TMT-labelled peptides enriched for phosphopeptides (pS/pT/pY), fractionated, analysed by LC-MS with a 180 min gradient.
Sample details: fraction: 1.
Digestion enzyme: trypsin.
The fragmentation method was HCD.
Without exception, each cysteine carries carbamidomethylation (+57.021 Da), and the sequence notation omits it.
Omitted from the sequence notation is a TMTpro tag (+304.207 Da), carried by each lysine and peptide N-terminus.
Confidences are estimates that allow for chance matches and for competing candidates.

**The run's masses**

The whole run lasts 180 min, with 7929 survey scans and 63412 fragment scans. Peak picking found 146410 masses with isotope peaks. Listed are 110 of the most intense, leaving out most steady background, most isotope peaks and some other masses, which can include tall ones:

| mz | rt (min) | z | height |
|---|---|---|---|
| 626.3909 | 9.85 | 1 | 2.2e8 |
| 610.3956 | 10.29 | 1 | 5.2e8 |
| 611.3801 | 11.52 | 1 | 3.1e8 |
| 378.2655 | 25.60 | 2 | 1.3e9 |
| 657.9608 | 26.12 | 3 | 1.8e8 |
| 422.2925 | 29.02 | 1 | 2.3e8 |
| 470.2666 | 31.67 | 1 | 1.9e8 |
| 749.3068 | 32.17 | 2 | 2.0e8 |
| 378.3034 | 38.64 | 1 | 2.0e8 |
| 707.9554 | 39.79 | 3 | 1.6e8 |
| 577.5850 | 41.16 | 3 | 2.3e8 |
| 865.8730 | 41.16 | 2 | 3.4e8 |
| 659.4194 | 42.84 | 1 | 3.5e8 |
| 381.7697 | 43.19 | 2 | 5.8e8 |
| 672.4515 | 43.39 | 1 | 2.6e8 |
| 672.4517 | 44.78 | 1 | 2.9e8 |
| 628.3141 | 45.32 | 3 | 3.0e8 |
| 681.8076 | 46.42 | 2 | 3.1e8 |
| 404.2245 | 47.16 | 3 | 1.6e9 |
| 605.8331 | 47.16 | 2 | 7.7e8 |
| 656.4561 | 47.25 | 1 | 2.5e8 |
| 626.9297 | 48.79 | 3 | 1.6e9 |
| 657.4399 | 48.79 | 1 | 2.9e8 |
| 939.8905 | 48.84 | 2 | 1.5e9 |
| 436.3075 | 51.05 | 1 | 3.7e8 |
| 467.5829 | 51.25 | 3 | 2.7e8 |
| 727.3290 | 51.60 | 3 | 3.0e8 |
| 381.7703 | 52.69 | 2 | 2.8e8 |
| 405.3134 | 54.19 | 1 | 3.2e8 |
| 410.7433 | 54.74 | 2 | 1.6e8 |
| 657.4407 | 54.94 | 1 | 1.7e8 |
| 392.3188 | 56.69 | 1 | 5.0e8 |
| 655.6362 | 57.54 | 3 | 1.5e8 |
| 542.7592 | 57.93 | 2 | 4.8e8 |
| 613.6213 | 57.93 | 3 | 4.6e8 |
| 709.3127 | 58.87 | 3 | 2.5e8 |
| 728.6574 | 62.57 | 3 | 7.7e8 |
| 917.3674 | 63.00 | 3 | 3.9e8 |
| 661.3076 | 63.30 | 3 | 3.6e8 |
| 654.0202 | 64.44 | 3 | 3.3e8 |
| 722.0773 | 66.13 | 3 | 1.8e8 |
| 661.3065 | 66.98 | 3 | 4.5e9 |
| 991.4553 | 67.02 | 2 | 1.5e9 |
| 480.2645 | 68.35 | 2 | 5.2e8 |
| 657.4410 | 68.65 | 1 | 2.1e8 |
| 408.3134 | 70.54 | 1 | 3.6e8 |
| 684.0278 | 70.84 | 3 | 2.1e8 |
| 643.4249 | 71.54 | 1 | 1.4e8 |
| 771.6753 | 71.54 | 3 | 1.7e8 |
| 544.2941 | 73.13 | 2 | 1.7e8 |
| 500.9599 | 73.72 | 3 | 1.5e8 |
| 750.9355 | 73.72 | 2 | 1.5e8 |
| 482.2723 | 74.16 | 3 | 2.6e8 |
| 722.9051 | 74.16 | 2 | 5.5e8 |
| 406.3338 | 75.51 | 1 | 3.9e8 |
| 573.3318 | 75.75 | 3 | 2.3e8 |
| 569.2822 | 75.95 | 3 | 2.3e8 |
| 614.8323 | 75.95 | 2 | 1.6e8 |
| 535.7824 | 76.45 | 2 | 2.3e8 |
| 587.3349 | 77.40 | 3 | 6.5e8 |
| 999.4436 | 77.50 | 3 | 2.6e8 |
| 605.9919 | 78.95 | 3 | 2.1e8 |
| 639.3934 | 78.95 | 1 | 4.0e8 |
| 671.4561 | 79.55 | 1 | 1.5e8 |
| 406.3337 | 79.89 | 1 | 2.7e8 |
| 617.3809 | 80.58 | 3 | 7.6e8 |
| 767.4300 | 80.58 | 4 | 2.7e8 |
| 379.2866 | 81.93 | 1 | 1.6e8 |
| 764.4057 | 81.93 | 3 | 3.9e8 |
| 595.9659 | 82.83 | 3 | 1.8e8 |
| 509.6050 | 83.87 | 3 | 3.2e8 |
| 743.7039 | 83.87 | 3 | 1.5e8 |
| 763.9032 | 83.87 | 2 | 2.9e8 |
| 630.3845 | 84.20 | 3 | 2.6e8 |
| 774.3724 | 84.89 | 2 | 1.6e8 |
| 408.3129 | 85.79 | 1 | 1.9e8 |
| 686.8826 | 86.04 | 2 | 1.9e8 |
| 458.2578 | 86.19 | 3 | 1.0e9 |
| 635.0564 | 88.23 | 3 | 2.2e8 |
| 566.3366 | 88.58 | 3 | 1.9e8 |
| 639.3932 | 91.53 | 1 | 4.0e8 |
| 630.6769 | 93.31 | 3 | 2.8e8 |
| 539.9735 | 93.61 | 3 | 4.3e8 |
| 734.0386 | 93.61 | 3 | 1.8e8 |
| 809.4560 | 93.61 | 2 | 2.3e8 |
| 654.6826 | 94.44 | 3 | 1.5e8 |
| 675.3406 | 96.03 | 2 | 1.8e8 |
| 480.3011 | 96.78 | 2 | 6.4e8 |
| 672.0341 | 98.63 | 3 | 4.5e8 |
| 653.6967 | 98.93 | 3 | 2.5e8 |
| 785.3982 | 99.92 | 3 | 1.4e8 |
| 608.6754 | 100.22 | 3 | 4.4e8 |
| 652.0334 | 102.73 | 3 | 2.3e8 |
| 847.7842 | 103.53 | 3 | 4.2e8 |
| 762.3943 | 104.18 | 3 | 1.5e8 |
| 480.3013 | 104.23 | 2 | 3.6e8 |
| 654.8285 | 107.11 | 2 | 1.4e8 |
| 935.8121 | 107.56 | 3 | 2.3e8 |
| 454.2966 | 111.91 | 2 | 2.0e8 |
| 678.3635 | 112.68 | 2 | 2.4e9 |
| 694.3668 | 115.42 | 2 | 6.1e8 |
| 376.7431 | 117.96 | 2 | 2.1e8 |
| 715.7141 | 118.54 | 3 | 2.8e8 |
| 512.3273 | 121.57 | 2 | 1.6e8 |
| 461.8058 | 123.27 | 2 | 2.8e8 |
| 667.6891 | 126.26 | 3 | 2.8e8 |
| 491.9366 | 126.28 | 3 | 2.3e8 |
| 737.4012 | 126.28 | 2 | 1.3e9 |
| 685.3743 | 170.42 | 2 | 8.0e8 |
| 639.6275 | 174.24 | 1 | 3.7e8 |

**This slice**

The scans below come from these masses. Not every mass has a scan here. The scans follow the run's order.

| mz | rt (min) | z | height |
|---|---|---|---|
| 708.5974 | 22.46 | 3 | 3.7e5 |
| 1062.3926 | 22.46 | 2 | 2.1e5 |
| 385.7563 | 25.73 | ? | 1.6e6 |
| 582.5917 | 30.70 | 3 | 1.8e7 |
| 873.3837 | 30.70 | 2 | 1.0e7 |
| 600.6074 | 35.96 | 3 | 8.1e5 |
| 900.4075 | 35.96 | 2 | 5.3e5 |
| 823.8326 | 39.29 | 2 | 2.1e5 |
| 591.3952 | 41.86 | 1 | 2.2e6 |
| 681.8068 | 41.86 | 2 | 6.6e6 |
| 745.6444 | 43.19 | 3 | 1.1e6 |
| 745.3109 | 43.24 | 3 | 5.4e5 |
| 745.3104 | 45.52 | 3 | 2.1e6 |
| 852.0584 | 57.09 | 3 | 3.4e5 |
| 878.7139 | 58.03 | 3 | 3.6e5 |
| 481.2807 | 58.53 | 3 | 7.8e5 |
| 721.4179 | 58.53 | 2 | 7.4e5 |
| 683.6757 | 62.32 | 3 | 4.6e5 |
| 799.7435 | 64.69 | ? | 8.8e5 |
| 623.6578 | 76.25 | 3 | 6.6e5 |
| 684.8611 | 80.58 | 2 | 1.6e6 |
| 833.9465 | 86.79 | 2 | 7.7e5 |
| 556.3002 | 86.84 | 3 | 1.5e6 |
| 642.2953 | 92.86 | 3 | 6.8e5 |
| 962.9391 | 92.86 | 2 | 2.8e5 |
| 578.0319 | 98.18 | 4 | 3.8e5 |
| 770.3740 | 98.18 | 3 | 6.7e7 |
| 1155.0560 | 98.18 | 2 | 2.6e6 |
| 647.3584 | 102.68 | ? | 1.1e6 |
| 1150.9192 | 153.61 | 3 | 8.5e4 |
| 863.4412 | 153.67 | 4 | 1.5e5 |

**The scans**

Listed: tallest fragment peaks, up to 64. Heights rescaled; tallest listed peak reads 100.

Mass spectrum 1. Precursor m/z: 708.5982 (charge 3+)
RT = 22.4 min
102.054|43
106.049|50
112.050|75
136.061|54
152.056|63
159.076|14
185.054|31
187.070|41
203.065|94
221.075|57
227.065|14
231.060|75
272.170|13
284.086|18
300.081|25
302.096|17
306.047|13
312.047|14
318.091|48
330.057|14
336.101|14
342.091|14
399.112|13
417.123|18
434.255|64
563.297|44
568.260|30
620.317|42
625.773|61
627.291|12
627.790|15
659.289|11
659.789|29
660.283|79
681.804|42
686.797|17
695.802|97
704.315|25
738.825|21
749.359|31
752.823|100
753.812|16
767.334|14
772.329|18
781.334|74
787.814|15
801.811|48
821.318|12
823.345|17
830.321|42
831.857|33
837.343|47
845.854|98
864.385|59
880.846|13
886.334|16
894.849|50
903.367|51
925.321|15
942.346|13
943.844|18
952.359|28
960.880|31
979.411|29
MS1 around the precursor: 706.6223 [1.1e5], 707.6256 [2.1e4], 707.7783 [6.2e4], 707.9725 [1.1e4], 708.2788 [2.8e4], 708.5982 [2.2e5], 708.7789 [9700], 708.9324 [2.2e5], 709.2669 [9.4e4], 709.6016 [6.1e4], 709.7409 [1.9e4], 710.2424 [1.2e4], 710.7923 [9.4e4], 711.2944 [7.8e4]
Plausible peptides:
1) EEGEDDRDS[Phospho]ANGEDDS | 99%
Peak labels: 752.823 b11-H3PO4 2+ | 845.854 b13-H3PO4 2+ | 695.802 b10-H3PO4 2+ | 203.065 y2-H2O | 660.283 b9-H3PO4 2+ | 231.060 int(DD) | 781.334 b12-H3PO4 2+ | 434.255 b1 | 625.773 b8 2+ | 864.385 b5 | 221.075 y2 | 903.367 b14-H3PO4 2+ | 106.049 y1 | 894.849 b13 2+ | 318.091 y3-H2O | 801.811 b11 2+ | 563.297 b2 | 102.054 Imm-E | 620.317 b3 | 830.321 b12 2+ | 187.070 int(EG) | 960.880 b15-H3PO4 2+ | 749.359 b4 | 568.260 b7 2+ | 979.411 b6 | 952.359 b14 2+ | 417.123 int(GEDD) | 284.086 int(GED-H2O) | 943.844 b14-NH3 2+ | 302.096 int(GED) | 886.334 b13-NH3 2+ | 336.101 y3 | 159.076 int(EG-CO) | 821.318 b12-H2O 2+

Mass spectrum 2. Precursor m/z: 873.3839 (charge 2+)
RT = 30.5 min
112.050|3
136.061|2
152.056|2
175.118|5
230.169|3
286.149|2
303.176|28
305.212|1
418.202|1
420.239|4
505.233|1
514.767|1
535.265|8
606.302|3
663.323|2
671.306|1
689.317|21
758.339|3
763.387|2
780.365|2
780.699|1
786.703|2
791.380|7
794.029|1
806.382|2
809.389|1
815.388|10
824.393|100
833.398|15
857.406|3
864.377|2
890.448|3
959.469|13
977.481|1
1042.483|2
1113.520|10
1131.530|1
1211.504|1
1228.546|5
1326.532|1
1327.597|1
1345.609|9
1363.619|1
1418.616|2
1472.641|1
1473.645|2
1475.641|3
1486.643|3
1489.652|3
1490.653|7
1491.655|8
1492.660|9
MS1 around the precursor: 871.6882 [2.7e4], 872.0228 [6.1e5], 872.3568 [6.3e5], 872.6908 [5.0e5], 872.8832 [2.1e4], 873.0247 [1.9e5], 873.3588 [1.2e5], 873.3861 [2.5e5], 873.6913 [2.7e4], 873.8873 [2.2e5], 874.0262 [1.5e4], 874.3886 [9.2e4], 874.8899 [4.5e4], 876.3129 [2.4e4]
Plausible peptides:
1) DDAGQVS[Phospho]PSSDQR | 95%
Peak labels: 824.393 prec-H3PO4 2+ | 303.176 y2 | 689.317 y6 | 959.469 b7-H3PO4 | 1113.520 y11-H3PO4 | 1345.609 b11-H3PO4 | 535.265 b2 | 791.380 b5 | 1228.546 y12-H3PO4 | 175.118 y1 | 420.239 b1 | 890.448 b6 | 857.406 y8-H3PO4 | 758.339 y7-H3PO4 | 606.302 b3 | 663.323 b4 | 1042.483 y10-H3PO4 | 286.149 y2-NH3 | 864.377 prec-H2O 2+ | 763.387 a5 | 671.306 y6-H2O | 505.233 y4 | 1326.532 y12 | 1211.504 y11 | 418.202 y3 | 305.212 cleaved tag

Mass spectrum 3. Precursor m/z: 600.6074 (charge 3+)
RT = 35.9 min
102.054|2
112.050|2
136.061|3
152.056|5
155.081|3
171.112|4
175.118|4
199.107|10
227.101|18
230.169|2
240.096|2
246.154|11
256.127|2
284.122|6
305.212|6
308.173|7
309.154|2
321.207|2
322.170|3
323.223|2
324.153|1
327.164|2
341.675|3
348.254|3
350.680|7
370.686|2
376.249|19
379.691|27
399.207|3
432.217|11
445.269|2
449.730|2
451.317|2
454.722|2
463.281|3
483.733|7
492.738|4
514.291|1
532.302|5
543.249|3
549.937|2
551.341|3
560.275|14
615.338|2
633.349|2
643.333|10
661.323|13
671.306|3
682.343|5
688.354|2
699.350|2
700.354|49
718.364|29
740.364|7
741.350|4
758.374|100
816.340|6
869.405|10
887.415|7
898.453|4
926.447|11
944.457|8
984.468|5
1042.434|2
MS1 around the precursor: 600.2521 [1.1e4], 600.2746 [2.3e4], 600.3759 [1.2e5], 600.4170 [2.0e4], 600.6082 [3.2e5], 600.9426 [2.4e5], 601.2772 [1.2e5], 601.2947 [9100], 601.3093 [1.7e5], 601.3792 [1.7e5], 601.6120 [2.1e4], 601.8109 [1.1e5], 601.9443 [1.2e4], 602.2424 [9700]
Plausible peptides:
1) ASS[Phospho]EGPEPTQGEAR | 98%
Peak labels: 758.374 y7 | 718.364 b5-H3PO4 | 379.691 y7 2+ | 376.249 b1 | 227.101 int(PE) | 560.275 y5 | 661.323 y6 | 432.217 y4 | 246.154 y2 | 199.107 int(PT) | 869.405 y8-H2O | 944.457 b7-H3PO4 | 740.364 y7-H2O | 887.415 y8 | 483.733 y9-H2O 2+ | 284.122 int(EGP) | 305.212 cleaved tag | 816.340 b5 | 984.468 y9 | 532.302 b3-H3PO4 | 171.112 int(PT-CO) | 175.118 y1 | 492.738 y9 2+ | 741.350 y7-NH3 | 155.081 int(GP) | 543.249 y5-NH3 | 463.281 b2 | 348.254 a1 | 370.686 y7-H2O 2+ | 445.269 b2-H2O | 309.154 int(PTQ-H2O) | 102.054 Imm-E | 327.164 int(PTQ) | 1042.434 b7 | 324.153 int(PEP)

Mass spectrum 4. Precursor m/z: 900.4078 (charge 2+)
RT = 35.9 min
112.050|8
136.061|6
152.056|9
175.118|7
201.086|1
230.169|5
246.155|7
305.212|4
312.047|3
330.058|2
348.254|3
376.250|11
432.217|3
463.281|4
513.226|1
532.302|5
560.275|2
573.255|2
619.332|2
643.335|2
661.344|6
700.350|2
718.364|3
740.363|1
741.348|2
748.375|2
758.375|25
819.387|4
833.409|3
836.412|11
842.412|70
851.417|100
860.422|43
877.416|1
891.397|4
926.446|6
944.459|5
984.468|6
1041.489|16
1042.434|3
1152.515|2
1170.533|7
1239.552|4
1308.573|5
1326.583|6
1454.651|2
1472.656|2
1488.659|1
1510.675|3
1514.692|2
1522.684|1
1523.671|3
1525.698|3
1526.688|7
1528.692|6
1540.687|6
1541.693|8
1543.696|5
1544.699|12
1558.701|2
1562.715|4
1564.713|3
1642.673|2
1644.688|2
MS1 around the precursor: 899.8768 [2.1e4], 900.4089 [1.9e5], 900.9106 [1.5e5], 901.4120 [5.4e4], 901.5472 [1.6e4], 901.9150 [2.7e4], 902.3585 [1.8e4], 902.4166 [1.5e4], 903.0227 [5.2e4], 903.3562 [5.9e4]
Same neutral mass as scan 3, at another charge and at about the same time. Recurring here: scan 3's b2, b7, y1, y2, y4, y5, y7 and y9.
Plausible peptides:
1) ASS[Phospho]EGPEPTQGEAR | 99%
Peak labels: 851.417 prec-H3PO4 2+ | 758.375 y7 | 1041.489 y10 | 376.250 b1 | 1170.533 y11 | 246.155 y2 | 175.118 y1 | 661.344 b4-H3PO4 | 984.468 y9 | 1326.583 y13-H3PO4 | 944.459 b7-H3PO4 | 532.302 b3-H3PO4 | 463.281 b2 | 1239.552 y12-H3PO4 | 305.212 cleaved tag | 891.397 prec-H2O 2+ | 432.217 y4 | 348.254 a1 | 718.364 b5-H3PO4 | 1042.434 b7 | 1152.515 y11-H2O | 741.348 y7-NH3 | 560.275 y5 | 201.086 int(EA) | 740.363 y7-H2O | 513.226 int(PTQGE)

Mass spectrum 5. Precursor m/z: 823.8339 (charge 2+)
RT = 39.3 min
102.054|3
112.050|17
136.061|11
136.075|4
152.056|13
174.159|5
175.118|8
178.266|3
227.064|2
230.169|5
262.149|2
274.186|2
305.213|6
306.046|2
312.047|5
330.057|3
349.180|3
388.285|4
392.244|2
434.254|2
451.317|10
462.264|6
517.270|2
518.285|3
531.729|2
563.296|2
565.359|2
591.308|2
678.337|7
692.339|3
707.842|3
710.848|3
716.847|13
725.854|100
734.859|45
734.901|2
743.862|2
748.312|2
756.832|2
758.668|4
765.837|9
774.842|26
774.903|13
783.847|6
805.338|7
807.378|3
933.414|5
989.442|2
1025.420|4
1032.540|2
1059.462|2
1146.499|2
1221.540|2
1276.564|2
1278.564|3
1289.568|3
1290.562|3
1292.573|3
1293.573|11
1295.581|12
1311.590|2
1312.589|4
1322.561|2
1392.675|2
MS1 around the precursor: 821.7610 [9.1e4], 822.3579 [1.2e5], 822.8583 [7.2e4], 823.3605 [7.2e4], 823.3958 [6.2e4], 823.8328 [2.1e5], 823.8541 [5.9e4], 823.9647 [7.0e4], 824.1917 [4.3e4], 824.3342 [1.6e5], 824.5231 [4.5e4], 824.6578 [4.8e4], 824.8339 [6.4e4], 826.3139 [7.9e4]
Plausible peptides:
1) SGS[Phospho]GS[Phospho]ESELSSR | 85%
Peak labels: 774.842 prec-H3PO4 2+ | 175.118 y1 | 678.337 y6 | 305.213 cleaved tag | 462.264 y4 | 933.414 y9-H3PO4 | 807.378 y7 | 518.285 b3-H3PO4 | 102.054 Imm-E | 349.180 y3 | 392.244 b1 | 591.308 y5 | 262.149 y2

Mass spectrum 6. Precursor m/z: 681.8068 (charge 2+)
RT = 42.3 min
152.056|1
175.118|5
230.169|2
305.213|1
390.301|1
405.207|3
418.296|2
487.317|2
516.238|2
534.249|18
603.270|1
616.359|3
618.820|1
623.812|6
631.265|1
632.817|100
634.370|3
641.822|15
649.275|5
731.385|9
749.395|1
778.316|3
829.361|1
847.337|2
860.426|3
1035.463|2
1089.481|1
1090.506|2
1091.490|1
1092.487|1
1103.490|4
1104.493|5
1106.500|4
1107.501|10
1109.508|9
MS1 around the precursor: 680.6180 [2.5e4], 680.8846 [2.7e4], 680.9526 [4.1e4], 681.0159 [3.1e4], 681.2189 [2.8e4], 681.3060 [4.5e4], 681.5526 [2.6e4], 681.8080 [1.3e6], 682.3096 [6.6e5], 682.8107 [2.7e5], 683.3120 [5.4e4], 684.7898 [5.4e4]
Plausible peptides:
1) IS[Phospho]EDETER | 99%
Peak labels: 632.817 prec-H3PO4 2+ | 534.249 y4 | 731.385 b4-H3PO4 | 175.118 y1 | 649.275 y5 | 405.207 y3 | 860.426 b5-H3PO4 | 616.359 b3-H3PO4 | 778.316 y6 | 487.317 b2-H3PO4 | 418.296 b1 | 516.238 y4-H2O | 847.337 y7-H3PO4 | 1090.506 b7-H3PO4 | 631.265 y5-H2O | 390.301 a1 | 305.213 cleaved tag | 829.361 b4

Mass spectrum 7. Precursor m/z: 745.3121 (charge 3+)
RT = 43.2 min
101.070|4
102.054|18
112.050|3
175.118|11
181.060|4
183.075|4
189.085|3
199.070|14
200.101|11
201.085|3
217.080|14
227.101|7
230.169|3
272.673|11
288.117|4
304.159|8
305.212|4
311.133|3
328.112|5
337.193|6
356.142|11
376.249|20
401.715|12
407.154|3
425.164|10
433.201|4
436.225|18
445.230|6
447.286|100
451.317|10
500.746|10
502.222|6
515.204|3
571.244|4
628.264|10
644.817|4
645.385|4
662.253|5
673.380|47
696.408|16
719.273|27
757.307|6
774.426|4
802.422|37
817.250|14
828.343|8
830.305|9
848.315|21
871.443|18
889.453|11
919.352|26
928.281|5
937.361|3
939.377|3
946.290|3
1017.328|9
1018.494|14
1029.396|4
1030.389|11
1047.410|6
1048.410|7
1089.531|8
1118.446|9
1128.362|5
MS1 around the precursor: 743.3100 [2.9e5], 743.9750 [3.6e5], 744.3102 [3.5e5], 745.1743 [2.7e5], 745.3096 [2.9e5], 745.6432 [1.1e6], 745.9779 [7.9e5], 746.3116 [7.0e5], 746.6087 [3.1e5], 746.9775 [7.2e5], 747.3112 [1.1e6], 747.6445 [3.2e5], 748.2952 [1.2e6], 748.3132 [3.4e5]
Plausible peptides:
1) AAPEESEAQAEGCS[Phospho]EER | 99%
Peak labels: 447.286 b2 | 673.380 b4 | 802.422 b5 | 719.273 y6-H3PO4 | 919.352 y8-H3PO4 | 848.315 y7-H3PO4 | 376.249 b1 | 102.054 Imm-E | 871.443 b6-H2O | 199.070 int(ES-H2O) | 817.250 y6 | 217.080 int(ES) | 1018.494 b7 | 889.453 b6 | 356.142 int(PEE) | 200.101 int(AQ) | 175.118 y1 | 1017.328 y8 | 1118.446 y10-H3PO4 | 304.159 y2 | 1089.531 b8 | 227.101 int(PE) | 1048.410 y9-H3PO4 isotope | 1047.410 y9-H3PO4 | 502.222 y4-H3PO4 | 928.281 y7-H2O | 662.253 y5-H3PO4 | 1128.362 y9-NH3 | 433.201 y3 | 305.212 cleaved tag | 645.385 a4 | 101.070 Imm-Q | 183.075 int(EA-H2O) | 288.117 int(SEA) | 774.426 a5 | 946.290 y7 | 189.085 int(ES-CO) | 201.085 int(EA)

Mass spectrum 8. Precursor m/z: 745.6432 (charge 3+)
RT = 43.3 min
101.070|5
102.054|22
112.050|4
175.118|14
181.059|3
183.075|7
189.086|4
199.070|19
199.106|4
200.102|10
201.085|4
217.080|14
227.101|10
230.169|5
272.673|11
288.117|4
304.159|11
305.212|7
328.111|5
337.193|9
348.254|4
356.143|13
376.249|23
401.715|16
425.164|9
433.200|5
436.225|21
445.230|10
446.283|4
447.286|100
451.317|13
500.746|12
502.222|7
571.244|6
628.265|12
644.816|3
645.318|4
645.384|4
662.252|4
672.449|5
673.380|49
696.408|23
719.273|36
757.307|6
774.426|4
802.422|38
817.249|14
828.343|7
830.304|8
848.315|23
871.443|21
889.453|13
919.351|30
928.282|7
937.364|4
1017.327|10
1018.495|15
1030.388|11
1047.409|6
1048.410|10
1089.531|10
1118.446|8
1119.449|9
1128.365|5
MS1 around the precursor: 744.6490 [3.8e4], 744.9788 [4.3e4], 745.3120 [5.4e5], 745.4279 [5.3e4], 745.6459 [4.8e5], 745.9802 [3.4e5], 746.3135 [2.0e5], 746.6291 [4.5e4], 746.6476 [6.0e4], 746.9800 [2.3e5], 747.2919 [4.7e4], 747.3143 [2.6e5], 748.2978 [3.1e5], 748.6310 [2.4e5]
Plausible peptides:
1) AAPEESEAQAEGCS[Phospho]EER at M+1 | 99%
Peak labels: 447.286 b2 | 673.380 b4 | 802.422 b5 | 719.273 y6-H3PO4 | 919.351 y8-H3PO4 | 376.249 b1 | 848.315 y7-H3PO4 | 102.054 Imm-E | 871.443 b6-H2O | 199.070 int(ES-H2O) | 1018.495 b7 | 817.249 y6 | 175.118 y1 | 217.080 int(ES) | 889.453 b6 | 356.143 int(PEE) | 304.159 y2 | 1017.327 y8 | 227.101 int(PE) | 200.102 int(AQ) | 1089.531 b8 | 1048.410 y9-H3PO4 isotope | 1119.449 y10-H3PO4 isotope | 1118.446 y10-H3PO4 | 502.222 y4-H3PO4 | 928.282 y7-H2O | 183.075 int(EA-H2O) | 305.212 cleaved tag | 1047.409 y9-H3PO4 | 101.070 Imm-Q | 433.200 y3 | 1128.365 y9-NH3 | 662.252 y5-H3PO4 | 774.426 a5 | 201.085 int(EA) | 288.117 int(SEA) | 348.254 a1 | 199.106 int(PE-CO) | 189.086 int(ES-CO) | 645.384 a4

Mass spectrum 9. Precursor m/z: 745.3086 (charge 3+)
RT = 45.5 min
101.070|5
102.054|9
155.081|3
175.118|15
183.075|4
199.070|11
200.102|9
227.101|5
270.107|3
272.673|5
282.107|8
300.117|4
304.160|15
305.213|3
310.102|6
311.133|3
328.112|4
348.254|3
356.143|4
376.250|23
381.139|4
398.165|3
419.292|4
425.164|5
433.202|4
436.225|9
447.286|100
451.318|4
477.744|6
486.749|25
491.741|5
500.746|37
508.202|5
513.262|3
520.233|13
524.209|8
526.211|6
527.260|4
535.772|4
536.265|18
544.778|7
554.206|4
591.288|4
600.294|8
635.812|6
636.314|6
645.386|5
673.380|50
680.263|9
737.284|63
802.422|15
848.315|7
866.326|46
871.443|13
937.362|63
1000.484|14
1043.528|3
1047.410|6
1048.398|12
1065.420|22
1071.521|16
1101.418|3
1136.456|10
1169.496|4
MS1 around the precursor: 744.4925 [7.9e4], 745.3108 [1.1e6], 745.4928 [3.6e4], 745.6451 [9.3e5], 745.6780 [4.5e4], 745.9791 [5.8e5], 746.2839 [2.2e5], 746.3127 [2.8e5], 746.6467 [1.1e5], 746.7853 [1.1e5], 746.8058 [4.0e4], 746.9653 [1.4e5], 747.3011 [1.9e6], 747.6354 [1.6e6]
Same precursor as scan 7, but 2 min later. A modification may sit on another residue here, which would move the fragments between the two sites. Shared peaks include that scan's b1, b2, b4, b5, y1, y2 and y3.
Plausible peptides:
1) AAPEES[Phospho]EAQAEGCSEER | 99%
Peak labels: 447.286 b2 | 737.284 y6 | 937.362 y8 | 673.380 b4 | 866.326 y7 | 376.250 b1 | 1065.420 y9 | 1071.521 b8-H3PO4 | 304.160 y2 | 175.118 y1 | 802.422 b5 | 1000.484 b7-H3PO4 | 520.233 y4 | 871.443 b6-H3PO4 | 1048.398 y9-NH3 | 1136.456 y10 | 102.054 Imm-E | 200.102 int(AQ) | 680.263 y5 | 524.209 y9-H2O 2+ | 848.315 y7-H2O | 1047.410 y9-H2O | 645.386 a4 | 101.070 Imm-Q | 227.101 int(PE) | 356.143 int(PEE) | 419.292 a2 | 433.202 y3 | 1169.496 b8 | 305.213 cleaved tag | 348.254 a1

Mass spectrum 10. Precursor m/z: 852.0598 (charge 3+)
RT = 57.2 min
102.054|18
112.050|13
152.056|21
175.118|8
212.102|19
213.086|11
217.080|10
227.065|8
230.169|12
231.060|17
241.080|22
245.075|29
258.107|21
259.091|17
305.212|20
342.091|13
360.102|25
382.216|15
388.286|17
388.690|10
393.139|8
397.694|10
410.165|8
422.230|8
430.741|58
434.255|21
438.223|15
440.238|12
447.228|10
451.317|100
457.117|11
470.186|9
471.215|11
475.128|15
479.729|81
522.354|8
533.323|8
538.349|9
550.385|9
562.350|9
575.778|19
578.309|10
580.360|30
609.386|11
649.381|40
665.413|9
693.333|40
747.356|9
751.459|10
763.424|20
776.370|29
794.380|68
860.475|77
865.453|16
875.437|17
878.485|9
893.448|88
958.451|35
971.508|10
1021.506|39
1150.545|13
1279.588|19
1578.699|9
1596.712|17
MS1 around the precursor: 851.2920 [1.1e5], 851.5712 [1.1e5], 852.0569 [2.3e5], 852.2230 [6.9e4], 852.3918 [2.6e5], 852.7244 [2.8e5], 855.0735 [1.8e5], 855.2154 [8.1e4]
Plausible peptides:
1) ESGDTVQEETSEPNS[Phospho]EK | 99%
Peak labels: 451.317 y1 | 893.448 b6 | 479.729 y5 2+ | 860.475 y5-H3PO4 | 794.380 b5 | 430.741 y5-H3PO4 2+ | 649.381 y3-H3PO4 | 693.333 b4 | 1021.506 b7 | 958.451 y5 | 580.360 y2 | 776.370 b5-H2O | 241.080 int(EE-H2O) | 258.107 int(QE) | 434.255 b1 | 305.212 cleaved tag | 763.424 y4-H3PO4 | 1279.588 b9 | 212.102 int(PN) | 102.054 Imm-E | 1596.712 b12 | 259.091 int(EE) | 875.437 b6-H2O | 865.453 a6 | 382.216 y4-H3PO4 2+ | 1150.545 b8 | 471.215 y5-NH3 2+ | 217.080 int(DT) | 578.309 b3 | 747.356 y3 | 562.350 y2-H2O | 1578.699 b12-H2O

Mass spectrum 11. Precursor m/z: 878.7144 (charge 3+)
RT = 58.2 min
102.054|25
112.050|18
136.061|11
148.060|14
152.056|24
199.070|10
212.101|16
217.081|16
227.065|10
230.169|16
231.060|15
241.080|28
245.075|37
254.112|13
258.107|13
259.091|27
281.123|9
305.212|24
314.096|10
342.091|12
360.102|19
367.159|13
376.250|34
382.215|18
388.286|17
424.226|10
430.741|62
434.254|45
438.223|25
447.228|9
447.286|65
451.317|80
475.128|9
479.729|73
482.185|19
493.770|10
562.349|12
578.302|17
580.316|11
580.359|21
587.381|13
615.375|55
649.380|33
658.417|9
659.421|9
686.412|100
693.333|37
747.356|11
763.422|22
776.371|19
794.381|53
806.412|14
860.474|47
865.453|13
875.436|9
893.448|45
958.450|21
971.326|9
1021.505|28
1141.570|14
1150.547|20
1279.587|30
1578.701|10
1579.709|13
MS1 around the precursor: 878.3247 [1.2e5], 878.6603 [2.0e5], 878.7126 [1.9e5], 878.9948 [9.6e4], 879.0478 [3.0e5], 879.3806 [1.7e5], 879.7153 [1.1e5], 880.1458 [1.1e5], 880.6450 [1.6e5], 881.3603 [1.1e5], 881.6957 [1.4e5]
Compared with scan 10, this peptide measures about 79.96 Da heavier. Shared peaks include that scan's b7, b8, b9, y1, y2, y3, y5 and y5 2+.
Plausible peptides:
1) ESGDTVQEETS[Phospho]EPNS[Phospho]EK | 75%
2) ESGDTVQEET[Phospho]SEPNS[Phospho]EK | 20%
Peak labels (first sequence): 451.317 y1 | 479.729 y5 2+ | 430.741 y5-H3PO4 2+ | 794.381 b5 | 860.474 y5-H3PO4 | 434.254 b1 | 893.448 b6 | 693.333 b4 | 649.380 y3-H3PO4 | 1279.587 b9 | 1021.505 b7 | 241.080 int(EE-H2O) | 259.091 int(EE) | 102.054 Imm-E | 305.212 cleaved tag | 763.422 y4-H3PO4 | 958.450 y5 | 580.359 y2 | 1150.547 b8 | 776.371 b5-H2O | 382.215 y4-H3PO4 2+ | 578.302 b3 | 217.081 int(DT) | 212.101 int(PN) | 865.453 a6 | 1579.709 b12-H3PO4 isotope | 258.107 int(QE) | 562.349 y2-H2O | 747.356 y3 | 199.070 int(DT-H2O) | 1578.701 b12-H3PO4 | 875.436 b6-H2O

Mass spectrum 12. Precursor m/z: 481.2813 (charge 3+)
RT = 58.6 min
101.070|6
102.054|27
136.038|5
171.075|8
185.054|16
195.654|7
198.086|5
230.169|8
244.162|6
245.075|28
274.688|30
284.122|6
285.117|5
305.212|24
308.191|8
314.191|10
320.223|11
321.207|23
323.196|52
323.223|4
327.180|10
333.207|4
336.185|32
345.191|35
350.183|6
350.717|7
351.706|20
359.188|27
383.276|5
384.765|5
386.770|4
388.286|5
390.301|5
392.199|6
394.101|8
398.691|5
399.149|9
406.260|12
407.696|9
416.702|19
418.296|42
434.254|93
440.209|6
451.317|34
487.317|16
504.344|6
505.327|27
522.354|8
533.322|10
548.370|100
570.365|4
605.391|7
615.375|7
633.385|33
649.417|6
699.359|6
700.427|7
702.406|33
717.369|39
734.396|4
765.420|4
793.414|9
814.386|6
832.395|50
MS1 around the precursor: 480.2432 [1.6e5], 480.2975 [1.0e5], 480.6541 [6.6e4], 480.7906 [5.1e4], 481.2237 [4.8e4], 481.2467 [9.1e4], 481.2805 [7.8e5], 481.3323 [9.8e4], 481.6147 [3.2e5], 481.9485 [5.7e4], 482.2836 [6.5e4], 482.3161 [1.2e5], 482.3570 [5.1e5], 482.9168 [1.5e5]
Plausible peptides:
1) ISQCTPK | 99%
Peak labels: 548.370 y2 | 418.296 b1 | 451.317 y1 | 633.385 b3 | 274.688 y2 2+ | 505.327 b2 | 305.212 cleaved tag | 487.317 b2-H2O | 793.414 b4 | 605.391 a3 | 615.375 b3-H2O | 101.070 Imm-Q | 649.417 y3 | 390.301 a1 | 765.420 a4

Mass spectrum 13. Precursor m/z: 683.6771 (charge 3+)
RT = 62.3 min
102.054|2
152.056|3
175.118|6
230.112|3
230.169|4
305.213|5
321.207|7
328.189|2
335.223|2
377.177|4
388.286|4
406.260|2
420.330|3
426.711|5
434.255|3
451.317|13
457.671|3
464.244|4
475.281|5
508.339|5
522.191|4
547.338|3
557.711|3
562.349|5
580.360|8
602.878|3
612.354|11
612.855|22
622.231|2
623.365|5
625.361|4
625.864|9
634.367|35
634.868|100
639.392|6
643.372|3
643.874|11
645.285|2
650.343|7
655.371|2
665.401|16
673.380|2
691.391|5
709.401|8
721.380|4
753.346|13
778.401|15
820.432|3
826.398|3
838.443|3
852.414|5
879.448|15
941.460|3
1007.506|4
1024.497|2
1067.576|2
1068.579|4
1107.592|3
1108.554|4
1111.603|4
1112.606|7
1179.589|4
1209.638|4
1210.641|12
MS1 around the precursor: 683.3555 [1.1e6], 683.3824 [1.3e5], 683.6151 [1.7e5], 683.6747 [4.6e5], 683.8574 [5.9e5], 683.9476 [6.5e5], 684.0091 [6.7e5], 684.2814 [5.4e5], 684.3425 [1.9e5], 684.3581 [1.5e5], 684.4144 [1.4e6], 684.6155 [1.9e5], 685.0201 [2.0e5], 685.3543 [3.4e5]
Plausible peptides:
1) TS[Phospho]PTVATQTGASVTSTR | 95%
Peak labels: 778.401 y8 | 879.448 y9 | 753.346 b4-H2O | 650.343 y6 | 175.118 y1 | 852.414 b5-H2O | 475.281 b2-H3PO4 | 305.213 cleaved tag | 464.244 y4 | 1007.506 y10 | 1108.554 y11 | 1179.589 y12 | 721.380 y7 | 941.460 b6 | 230.112 int(TGA) | 673.380 b4-H3PO4 | 406.260 b1 | 1024.497 b7-H2O

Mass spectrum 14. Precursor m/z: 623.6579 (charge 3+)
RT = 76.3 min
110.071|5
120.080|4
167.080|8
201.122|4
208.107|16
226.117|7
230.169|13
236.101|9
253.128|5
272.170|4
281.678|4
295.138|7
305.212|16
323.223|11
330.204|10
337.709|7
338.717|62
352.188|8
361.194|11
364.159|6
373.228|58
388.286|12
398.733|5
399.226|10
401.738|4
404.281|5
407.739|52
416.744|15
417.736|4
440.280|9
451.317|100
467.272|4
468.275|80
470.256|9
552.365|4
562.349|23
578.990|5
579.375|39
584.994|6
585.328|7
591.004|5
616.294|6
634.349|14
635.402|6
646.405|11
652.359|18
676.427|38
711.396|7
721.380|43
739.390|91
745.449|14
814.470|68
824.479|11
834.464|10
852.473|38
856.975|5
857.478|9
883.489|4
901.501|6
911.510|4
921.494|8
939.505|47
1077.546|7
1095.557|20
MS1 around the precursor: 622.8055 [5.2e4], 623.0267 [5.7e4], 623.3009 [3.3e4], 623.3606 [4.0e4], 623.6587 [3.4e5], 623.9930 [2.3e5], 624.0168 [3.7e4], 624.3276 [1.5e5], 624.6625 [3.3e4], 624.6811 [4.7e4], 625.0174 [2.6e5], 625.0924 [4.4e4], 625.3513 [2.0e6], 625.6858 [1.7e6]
Plausible peptides:
1) YPSSISSS[Phospho]PQK | 98%
Peak labels: 451.317 y1 | 739.390 b4 | 468.275 b1 | 338.717 y3 2+ | 373.228 y4-H3PO4 2+ | 939.505 b6 | 721.380 b4-H2O | 579.375 y2 | 676.427 y3 | 852.473 b5 | 562.349 y2-NH3 | 1095.557 b8-H3PO4 | 652.359 b3 | 305.212 cleaved tag | 416.744 y5-H3PO4 2+ | 745.449 y4-H3PO4 | 634.349 b3-H2O | 824.479 a5 | 330.204 y3-NH3 2+ | 834.464 b5-H2O | 440.280 a1 | 921.494 b6-H2O | 711.396 a4 | 226.117 int(PQ) | 911.510 a6 | 201.122 int(SI) | 281.678 y2-NH3 2+

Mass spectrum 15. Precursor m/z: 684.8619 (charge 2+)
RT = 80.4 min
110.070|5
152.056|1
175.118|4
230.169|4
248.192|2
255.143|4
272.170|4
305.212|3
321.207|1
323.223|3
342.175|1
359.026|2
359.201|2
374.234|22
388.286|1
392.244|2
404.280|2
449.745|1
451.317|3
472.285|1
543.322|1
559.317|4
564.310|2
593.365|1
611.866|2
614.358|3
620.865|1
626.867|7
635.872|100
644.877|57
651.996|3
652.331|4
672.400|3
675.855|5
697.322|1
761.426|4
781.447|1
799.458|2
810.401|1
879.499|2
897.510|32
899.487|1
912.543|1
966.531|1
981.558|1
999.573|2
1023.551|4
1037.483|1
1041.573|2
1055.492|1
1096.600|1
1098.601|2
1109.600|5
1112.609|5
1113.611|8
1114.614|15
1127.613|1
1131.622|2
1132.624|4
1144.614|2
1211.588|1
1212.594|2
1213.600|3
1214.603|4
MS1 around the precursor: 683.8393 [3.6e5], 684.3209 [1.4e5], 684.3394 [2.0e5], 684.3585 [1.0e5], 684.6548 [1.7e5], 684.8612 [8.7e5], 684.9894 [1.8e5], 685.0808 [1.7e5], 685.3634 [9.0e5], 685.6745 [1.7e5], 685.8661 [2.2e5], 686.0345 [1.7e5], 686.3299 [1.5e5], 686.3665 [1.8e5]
Plausible peptides:
1) S[Phospho]PQLSLSPR | 90%
Peak labels: 635.872 prec-H3PO4 2+ | 897.510 y8 | 675.855 prec-H2O 2+ | 175.118 y1 | 559.317 y5 | 255.143 y2-NH3 | 272.170 y2 | 305.212 cleaved tag | 672.400 y6 | 999.573 b7-H3PO4 | 879.499 y8-H2O | 359.201 y3 | 799.458 b5-H3PO4 | 342.175 y3-NH3 | 912.543 b6-H3PO4 | 697.322 b3 | 472.285 y4 | 810.401 b4

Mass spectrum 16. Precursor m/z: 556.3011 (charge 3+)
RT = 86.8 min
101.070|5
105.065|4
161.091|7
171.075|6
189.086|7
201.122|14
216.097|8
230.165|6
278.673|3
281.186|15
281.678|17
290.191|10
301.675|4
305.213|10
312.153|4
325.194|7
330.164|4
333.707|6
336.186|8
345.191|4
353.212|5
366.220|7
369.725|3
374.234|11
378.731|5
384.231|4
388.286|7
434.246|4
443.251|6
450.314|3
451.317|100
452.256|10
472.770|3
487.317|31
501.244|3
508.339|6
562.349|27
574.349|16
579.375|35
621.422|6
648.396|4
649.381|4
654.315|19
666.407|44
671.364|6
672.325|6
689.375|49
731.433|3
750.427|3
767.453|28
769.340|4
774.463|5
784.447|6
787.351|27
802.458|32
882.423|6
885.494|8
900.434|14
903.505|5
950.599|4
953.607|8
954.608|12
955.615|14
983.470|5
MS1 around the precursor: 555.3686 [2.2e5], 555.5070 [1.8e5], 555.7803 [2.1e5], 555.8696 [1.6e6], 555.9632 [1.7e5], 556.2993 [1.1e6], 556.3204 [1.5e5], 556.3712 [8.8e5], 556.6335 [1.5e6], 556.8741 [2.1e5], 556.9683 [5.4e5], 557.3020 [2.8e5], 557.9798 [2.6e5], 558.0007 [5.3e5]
Plausible peptides:
1) S[Phospho]LSDLTSQK | 99%
Peak labels: 451.317 y1 | 689.375 b4-H3PO4 | 666.407 y3 | 579.375 y2 | 802.458 b5-H3PO4 | 487.317 b2-H3PO4 | 767.453 y4 | 562.349 y2-NH3 | 787.351 b4 | 654.315 b3-H2O | 281.678 y2-NH3 2+ | 574.349 b3-H3PO4 | 900.434 b5 | 201.122 int(LS) | 305.213 cleaved tag | 290.191 y2 2+ | 216.097 int(SQ) | 325.194 y3-NH3 2+ | 189.086 int(TS) | 161.091 int(TS-CO) | 672.325 b3 | 333.707 y3 2+ | 171.075 int(TS-H2O) | 882.423 b5-H2O | 983.470 b6-H2O | 903.505 b6-H3PO4 | 101.070 Imm-Q | 769.340 b4-H2O | 330.164 int(DLT) | 312.153 int(DLT-H2O) | 384.231 y4 2+ | 649.381 y3-NH3 | 648.396 y3-H2O | 750.427 y4-NH3

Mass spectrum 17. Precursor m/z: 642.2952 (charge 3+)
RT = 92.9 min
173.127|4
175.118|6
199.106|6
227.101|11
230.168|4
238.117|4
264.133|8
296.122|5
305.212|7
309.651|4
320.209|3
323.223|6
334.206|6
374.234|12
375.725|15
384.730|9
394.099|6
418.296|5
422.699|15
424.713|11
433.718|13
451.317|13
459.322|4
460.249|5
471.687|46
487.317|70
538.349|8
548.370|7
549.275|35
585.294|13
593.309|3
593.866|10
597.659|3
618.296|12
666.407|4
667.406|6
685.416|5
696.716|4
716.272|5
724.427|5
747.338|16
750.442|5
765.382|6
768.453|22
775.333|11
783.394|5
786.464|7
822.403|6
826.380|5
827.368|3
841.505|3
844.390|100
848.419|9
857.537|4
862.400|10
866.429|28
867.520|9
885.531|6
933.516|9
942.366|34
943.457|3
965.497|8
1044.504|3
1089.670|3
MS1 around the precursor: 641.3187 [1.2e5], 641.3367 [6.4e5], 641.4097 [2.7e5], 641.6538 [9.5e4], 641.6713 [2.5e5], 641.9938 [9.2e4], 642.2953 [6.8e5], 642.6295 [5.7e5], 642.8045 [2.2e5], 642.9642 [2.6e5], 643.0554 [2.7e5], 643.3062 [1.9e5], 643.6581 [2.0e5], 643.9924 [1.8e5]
Plausible peptides:
1) S[Phospho]LPTTVPES[Phospho]PNYR | 98%
Peak labels: 844.390 y7-H3PO4 | 487.317 b2-H3PO4 | 471.687 y7 2+ | 549.275 y4 | 942.366 y7 | 866.429 b5-H2O | 747.338 y6-H3PO4 | 422.699 y7-H3PO4 2+ | 585.294 b2 | 618.296 y5-H3PO4 | 227.101 int(PE) | 965.497 b6-H2O | 786.464 b5-H3PO4 | 305.212 cleaved tag | 175.118 y1 | 765.382 b4-H2O | 199.106 int(PT) | 885.531 b6-H3PO4 | 394.099 int(PES[Phospho]) | 685.416 b4-H3PO4 | 783.394 b4 | 716.272 y5 | 309.651 y5-H3PO4 2+ | 1044.504 y9-H3PO4 | 943.457 y8-H3PO4

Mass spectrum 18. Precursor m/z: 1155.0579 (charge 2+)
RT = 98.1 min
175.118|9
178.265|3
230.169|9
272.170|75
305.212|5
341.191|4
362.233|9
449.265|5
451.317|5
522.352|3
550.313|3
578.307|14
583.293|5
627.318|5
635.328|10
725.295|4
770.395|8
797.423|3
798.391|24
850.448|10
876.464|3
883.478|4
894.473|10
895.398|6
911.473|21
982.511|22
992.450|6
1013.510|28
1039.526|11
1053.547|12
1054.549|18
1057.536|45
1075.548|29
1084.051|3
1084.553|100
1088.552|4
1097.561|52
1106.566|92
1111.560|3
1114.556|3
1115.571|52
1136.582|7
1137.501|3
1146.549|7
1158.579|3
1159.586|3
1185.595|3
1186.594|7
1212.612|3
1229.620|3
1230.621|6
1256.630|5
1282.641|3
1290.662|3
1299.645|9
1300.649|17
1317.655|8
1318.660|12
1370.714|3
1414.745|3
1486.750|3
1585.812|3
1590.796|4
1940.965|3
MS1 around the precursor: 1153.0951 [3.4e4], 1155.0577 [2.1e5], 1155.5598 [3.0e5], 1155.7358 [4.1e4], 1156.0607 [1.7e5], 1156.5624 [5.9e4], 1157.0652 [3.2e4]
Plausible peptides:
1) GSEGYLAATYPAVGQTS[Phospho]PR | 98%
Peak labels: 272.170 y2 | 1057.536 y10-H3PO4 | 798.391 b5 | 982.511 b7 | 911.473 b6 | 1300.649 y13-H3PO4 | 578.307 b3 | 1053.547 b8 | 1318.660 b10 isotope | 635.328 b4 | 894.473 y9-H3PO4 | 175.118 y1 | 1299.645 b10-H2O | 362.233 b1 | 770.395 a5 | 1317.655 b10 | 1146.549 prec-NH3 2+ | 1136.582 b9-H2O | 992.450 y9 | 895.398 y8 | 305.212 cleaved tag | 627.318 y6-H3PO4 | 449.265 b2 | 883.478 a6 | 725.295 y6 | 341.191 y3-H3PO4 | 1137.501 y10-H2O | 1229.620 y12-H3PO4 | 1159.586 y11-H3PO4 isotope | 1158.579 y11-H3PO4 | 797.423 y8-H3PO4 | 550.313 a3

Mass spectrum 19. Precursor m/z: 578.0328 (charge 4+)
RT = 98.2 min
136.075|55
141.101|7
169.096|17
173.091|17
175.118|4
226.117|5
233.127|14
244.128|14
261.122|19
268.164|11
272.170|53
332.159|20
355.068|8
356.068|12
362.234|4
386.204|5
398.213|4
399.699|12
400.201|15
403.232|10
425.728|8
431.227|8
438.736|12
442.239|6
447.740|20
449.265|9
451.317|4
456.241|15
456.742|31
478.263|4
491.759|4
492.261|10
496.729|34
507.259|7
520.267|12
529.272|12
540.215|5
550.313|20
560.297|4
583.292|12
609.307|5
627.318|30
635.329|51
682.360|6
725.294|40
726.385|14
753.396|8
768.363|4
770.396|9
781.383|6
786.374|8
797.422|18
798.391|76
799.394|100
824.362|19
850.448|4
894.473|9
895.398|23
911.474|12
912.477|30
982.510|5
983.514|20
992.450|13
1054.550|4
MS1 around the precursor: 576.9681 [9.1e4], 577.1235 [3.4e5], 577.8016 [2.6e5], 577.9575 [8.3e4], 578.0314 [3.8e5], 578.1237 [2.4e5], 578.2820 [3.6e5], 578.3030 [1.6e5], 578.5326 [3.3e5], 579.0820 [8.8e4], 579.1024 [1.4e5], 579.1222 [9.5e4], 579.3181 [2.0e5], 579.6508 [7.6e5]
Same neutral mass as scan 18, in a different charge state and at about the same time. Shared peaks include scan 18's b5, b6, b7, y1, y2, y6, y8 and y9.
Plausible peptides:
1) GSEGYLAATYPAVGQTS[Phospho]PR | 90%
2) GSEGYLAATYPAVGQT[Phospho]SPR | 10%
Peak labels (first sequence): 798.391 b5 | 136.075 Imm-Y | 272.170 y2 | 635.329 b4 | 725.294 y6 | 496.729 y9 2+ | 627.318 y6-H3PO4 | 895.398 y8 | 550.313 a3 | 447.740 y9-H3PO4 2+ | 332.159 int(YPA) | 261.122 int(YP) | 824.362 y7 | 797.422 y8-H3PO4 | 169.096 int(PA) | 173.091 int(AT) | 726.385 y7-H3PO4 | 244.128 int(AAT) | 233.127 int(YP-CO) | 992.450 y9 | 911.474 b6 | 529.272 y10-H3PO4 2+ | 268.164 int(PAV) | 894.473 y9-H3PO4 | 770.396 a5 | 449.265 b2 | 431.227 int(YPAV) | 141.101 int(PA-CO) | 442.239 y4-H3PO4 | 386.204 int(VGQT) | 982.510 b7 | 540.215 y4 | 226.117 int(AAT-H2O) | 560.297 b3-H2O | 362.234 b1 | 175.118 y1

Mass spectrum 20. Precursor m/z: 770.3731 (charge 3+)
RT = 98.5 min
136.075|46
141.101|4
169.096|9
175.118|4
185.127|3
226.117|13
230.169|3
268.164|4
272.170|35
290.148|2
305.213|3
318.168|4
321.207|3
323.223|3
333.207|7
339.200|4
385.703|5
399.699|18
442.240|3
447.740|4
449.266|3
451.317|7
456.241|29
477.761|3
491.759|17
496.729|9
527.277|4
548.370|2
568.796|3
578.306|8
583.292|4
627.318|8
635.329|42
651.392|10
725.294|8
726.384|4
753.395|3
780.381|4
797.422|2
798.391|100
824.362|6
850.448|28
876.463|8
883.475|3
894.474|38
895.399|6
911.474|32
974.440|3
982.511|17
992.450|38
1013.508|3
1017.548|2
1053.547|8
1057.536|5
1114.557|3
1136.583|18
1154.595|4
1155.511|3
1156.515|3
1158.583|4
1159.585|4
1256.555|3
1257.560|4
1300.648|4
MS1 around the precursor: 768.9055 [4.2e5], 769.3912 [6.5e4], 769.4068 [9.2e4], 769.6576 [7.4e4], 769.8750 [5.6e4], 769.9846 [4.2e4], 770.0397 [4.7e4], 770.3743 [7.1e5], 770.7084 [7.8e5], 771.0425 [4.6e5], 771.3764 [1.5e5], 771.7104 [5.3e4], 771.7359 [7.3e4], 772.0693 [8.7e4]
The same neutral mass as scan 18, at another charge and at about the same time. The peaks in common include that scan's b6, b7, b8, y1, y2, y6, y8 and y9.
Plausible peptides:
1) GSEGYLAATYPAVGQTS[Phospho]PR | 90%
2) GSEGYLAATYPAVGQT[Phospho]SPR | 10%
Peak labels (first sequence): 798.391 b5 | 136.075 Imm-Y | 635.329 b4 | 894.474 y9-H3PO4 | 992.450 y9 | 272.170 y2 | 911.474 b6 | 1136.583 b9-H2O | 982.511 b7 | 169.096 int(PA) | 496.729 y9 2+ | 578.306 b3 | 1053.547 b8 | 725.294 y6 | 627.318 y6-H3PO4 | 895.399 y8 | 824.362 y7 | 1057.536 y10-H3PO4 | 141.101 int(PA-CO) | 1154.595 b9 | 175.118 y1 | 780.381 b5-H2O | 726.384 y7-H3PO4 | 447.740 y9-H3PO4 2+ | 268.164 int(PAV) | 1300.648 y13-H3PO4 | 1159.585 y11-H3PO4 isotope | 1257.560 y11 isotope | 1158.583 y11-H3PO4 | 185.127 int(LA) | 1156.515 y10 isotope | 442.240 y4-H3PO4 | 1155.511 y10 | 974.440 y18 2+ | 883.475 a6 | 1256.555 y11 | 449.266 b2 | 305.213 cleaved tag | 797.422 y8-H3PO4

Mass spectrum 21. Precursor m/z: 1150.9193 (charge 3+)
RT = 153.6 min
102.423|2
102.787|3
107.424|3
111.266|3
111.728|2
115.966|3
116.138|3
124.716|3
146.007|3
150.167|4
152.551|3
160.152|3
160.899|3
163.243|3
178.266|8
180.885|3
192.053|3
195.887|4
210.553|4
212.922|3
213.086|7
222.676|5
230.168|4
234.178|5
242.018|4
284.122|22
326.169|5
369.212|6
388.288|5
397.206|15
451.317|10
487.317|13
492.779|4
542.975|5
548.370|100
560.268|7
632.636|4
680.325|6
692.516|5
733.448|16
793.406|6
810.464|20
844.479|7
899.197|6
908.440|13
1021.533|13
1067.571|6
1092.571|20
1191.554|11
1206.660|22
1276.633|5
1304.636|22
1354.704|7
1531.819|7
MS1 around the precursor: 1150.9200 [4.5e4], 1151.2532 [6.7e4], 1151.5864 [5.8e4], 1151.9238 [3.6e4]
Plausible peptides:
1) LS[Phospho]PPEPGEIPIDAPDALYVACQGQPK | 90%
Peak labels: 548.370 y2 | 1206.660 b9-H3PO4 | 1304.636 b9 | 284.122 int(EPG) | 810.464 b5-H3PO4 | 1092.571 y7 | 733.448 y4 | 397.206 int(PGEI) | 1021.533 y6 | 487.317 b2-H3PO4 | 908.440 b5 | 1191.554 b8 | 451.317 y1 | 1354.704 y9 | 213.086 int(PD) | 560.268 int(PDALY) | 1531.819 b12-H3PO4 | 844.479 y5-NH3 | 326.169 int(PID)

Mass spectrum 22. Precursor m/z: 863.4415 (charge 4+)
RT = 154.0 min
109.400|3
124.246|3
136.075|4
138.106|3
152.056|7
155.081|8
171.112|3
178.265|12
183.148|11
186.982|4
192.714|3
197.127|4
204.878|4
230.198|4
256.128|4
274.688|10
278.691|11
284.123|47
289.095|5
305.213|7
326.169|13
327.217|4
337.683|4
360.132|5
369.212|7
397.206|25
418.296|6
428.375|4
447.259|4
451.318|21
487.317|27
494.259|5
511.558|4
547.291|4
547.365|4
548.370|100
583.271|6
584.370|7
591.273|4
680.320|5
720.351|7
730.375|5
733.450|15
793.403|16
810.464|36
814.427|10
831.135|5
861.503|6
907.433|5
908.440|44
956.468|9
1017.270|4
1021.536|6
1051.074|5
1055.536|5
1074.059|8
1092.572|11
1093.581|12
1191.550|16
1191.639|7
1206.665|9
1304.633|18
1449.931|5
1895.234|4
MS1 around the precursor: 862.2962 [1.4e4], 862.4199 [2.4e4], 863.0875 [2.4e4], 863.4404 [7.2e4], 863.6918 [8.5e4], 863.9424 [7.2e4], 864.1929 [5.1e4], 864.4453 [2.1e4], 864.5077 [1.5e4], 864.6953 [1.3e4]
Same neutral mass as scan 21, in a different charge state and at about the same time. Shared peaks include scan 21's b5, b8, b9, y1, y2, y4, y6 and y7.
Plausible peptides:
1) LS[Phospho]PPEPGEIPIDAPDALYVACQGQPK | 98%
Peak labels: 548.370 y2 | 284.123 int(EPG) | 908.440 b5 | 810.464 b5-H3PO4 | 487.317 b2-H3PO4 | 397.206 int(PGEI) | 451.318 y1 | 1304.633 b9 | 1191.550 b8 | 733.450 y4 | 326.169 int(PID) | 1093.581 b8-H3PO4 | 1092.572 y7 | 274.688 y2 2+ | 1206.665 b9-H3PO4 | 155.081 int(PG) | 1074.059 y17 2+ | 584.370 b3-H3PO4 | 1191.639 y8 | 305.213 cleaved tag | 1021.536 y6 | 861.503 y5 | 418.296 b1 | 289.095 int(CQ) | 360.132 int(ACQ) | 494.259 int(PGEIP) | 447.259 int(ALYV) | 136.075 Imm-Y | 171.112 int(VA)

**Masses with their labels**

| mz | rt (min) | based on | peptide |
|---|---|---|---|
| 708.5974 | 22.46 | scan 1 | EEGEDDRDS[Phospho]ANGEDDS |
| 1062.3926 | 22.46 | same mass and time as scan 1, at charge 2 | EEGEDDRDS[Phospho]ANGEDDS |
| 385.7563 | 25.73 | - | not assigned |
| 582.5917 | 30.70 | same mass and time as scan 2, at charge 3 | DDAGQVS[Phospho]PSSDQR |
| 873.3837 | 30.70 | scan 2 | DDAGQVS[Phospho]PSSDQR |
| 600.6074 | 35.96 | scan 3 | ASS[Phospho]EGPEPTQGEAR |
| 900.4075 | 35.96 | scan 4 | ASS[Phospho]EGPEPTQGEAR |
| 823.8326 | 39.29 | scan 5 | SGS[Phospho]GS[Phospho]ESELSSR |
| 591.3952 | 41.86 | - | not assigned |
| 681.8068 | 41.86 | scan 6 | IS[Phospho]EDETER |
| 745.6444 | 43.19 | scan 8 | AAPEESEAQAEGCS[Phospho]EER at M+1 |
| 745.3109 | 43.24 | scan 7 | AAPEESEAQAEGCS[Phospho]EER |
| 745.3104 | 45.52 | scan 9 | AAPEES[Phospho]EAQAEGCSEER |
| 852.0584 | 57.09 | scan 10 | ESGDTVQEETSEPNS[Phospho]EK |
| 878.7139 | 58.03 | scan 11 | ESGDTVQEETS[Phospho]EPNS[Phospho]EK (site uncertain) |
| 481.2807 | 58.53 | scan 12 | ISQCTPK |
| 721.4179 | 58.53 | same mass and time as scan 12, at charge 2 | ISQCTPK |
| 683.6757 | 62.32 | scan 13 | TS[Phospho]PTVATQTGASVTSTR |
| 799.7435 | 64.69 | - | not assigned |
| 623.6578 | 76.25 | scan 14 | YPSSISSS[Phospho]PQK |
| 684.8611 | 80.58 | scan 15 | S[Phospho]PQLSLSPR |
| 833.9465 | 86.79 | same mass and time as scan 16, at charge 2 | S[Phospho]LSDLTSQK |
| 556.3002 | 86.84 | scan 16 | S[Phospho]LSDLTSQK |
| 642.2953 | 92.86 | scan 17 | S[Phospho]LPTTVPES[Phospho]PNYR |
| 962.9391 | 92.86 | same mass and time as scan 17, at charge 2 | S[Phospho]LPTTVPES[Phospho]PNYR |
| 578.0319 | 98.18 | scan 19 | GSEGYLAATYPAVGQTS[Phospho]PR (site uncertain) |
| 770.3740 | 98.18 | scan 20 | GSEGYLAATYPAVGQTS[Phospho]PR (site uncertain) |
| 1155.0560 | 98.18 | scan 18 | GSEGYLAATYPAVGQTS[Phospho]PR |
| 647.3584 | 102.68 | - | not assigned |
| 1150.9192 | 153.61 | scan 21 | LS[Phospho]PPEPGEIPIDAPDALYVACQGQPK |
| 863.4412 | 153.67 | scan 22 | LS[Phospho]PPEPGEIPIDAPDALYVACQGQPK |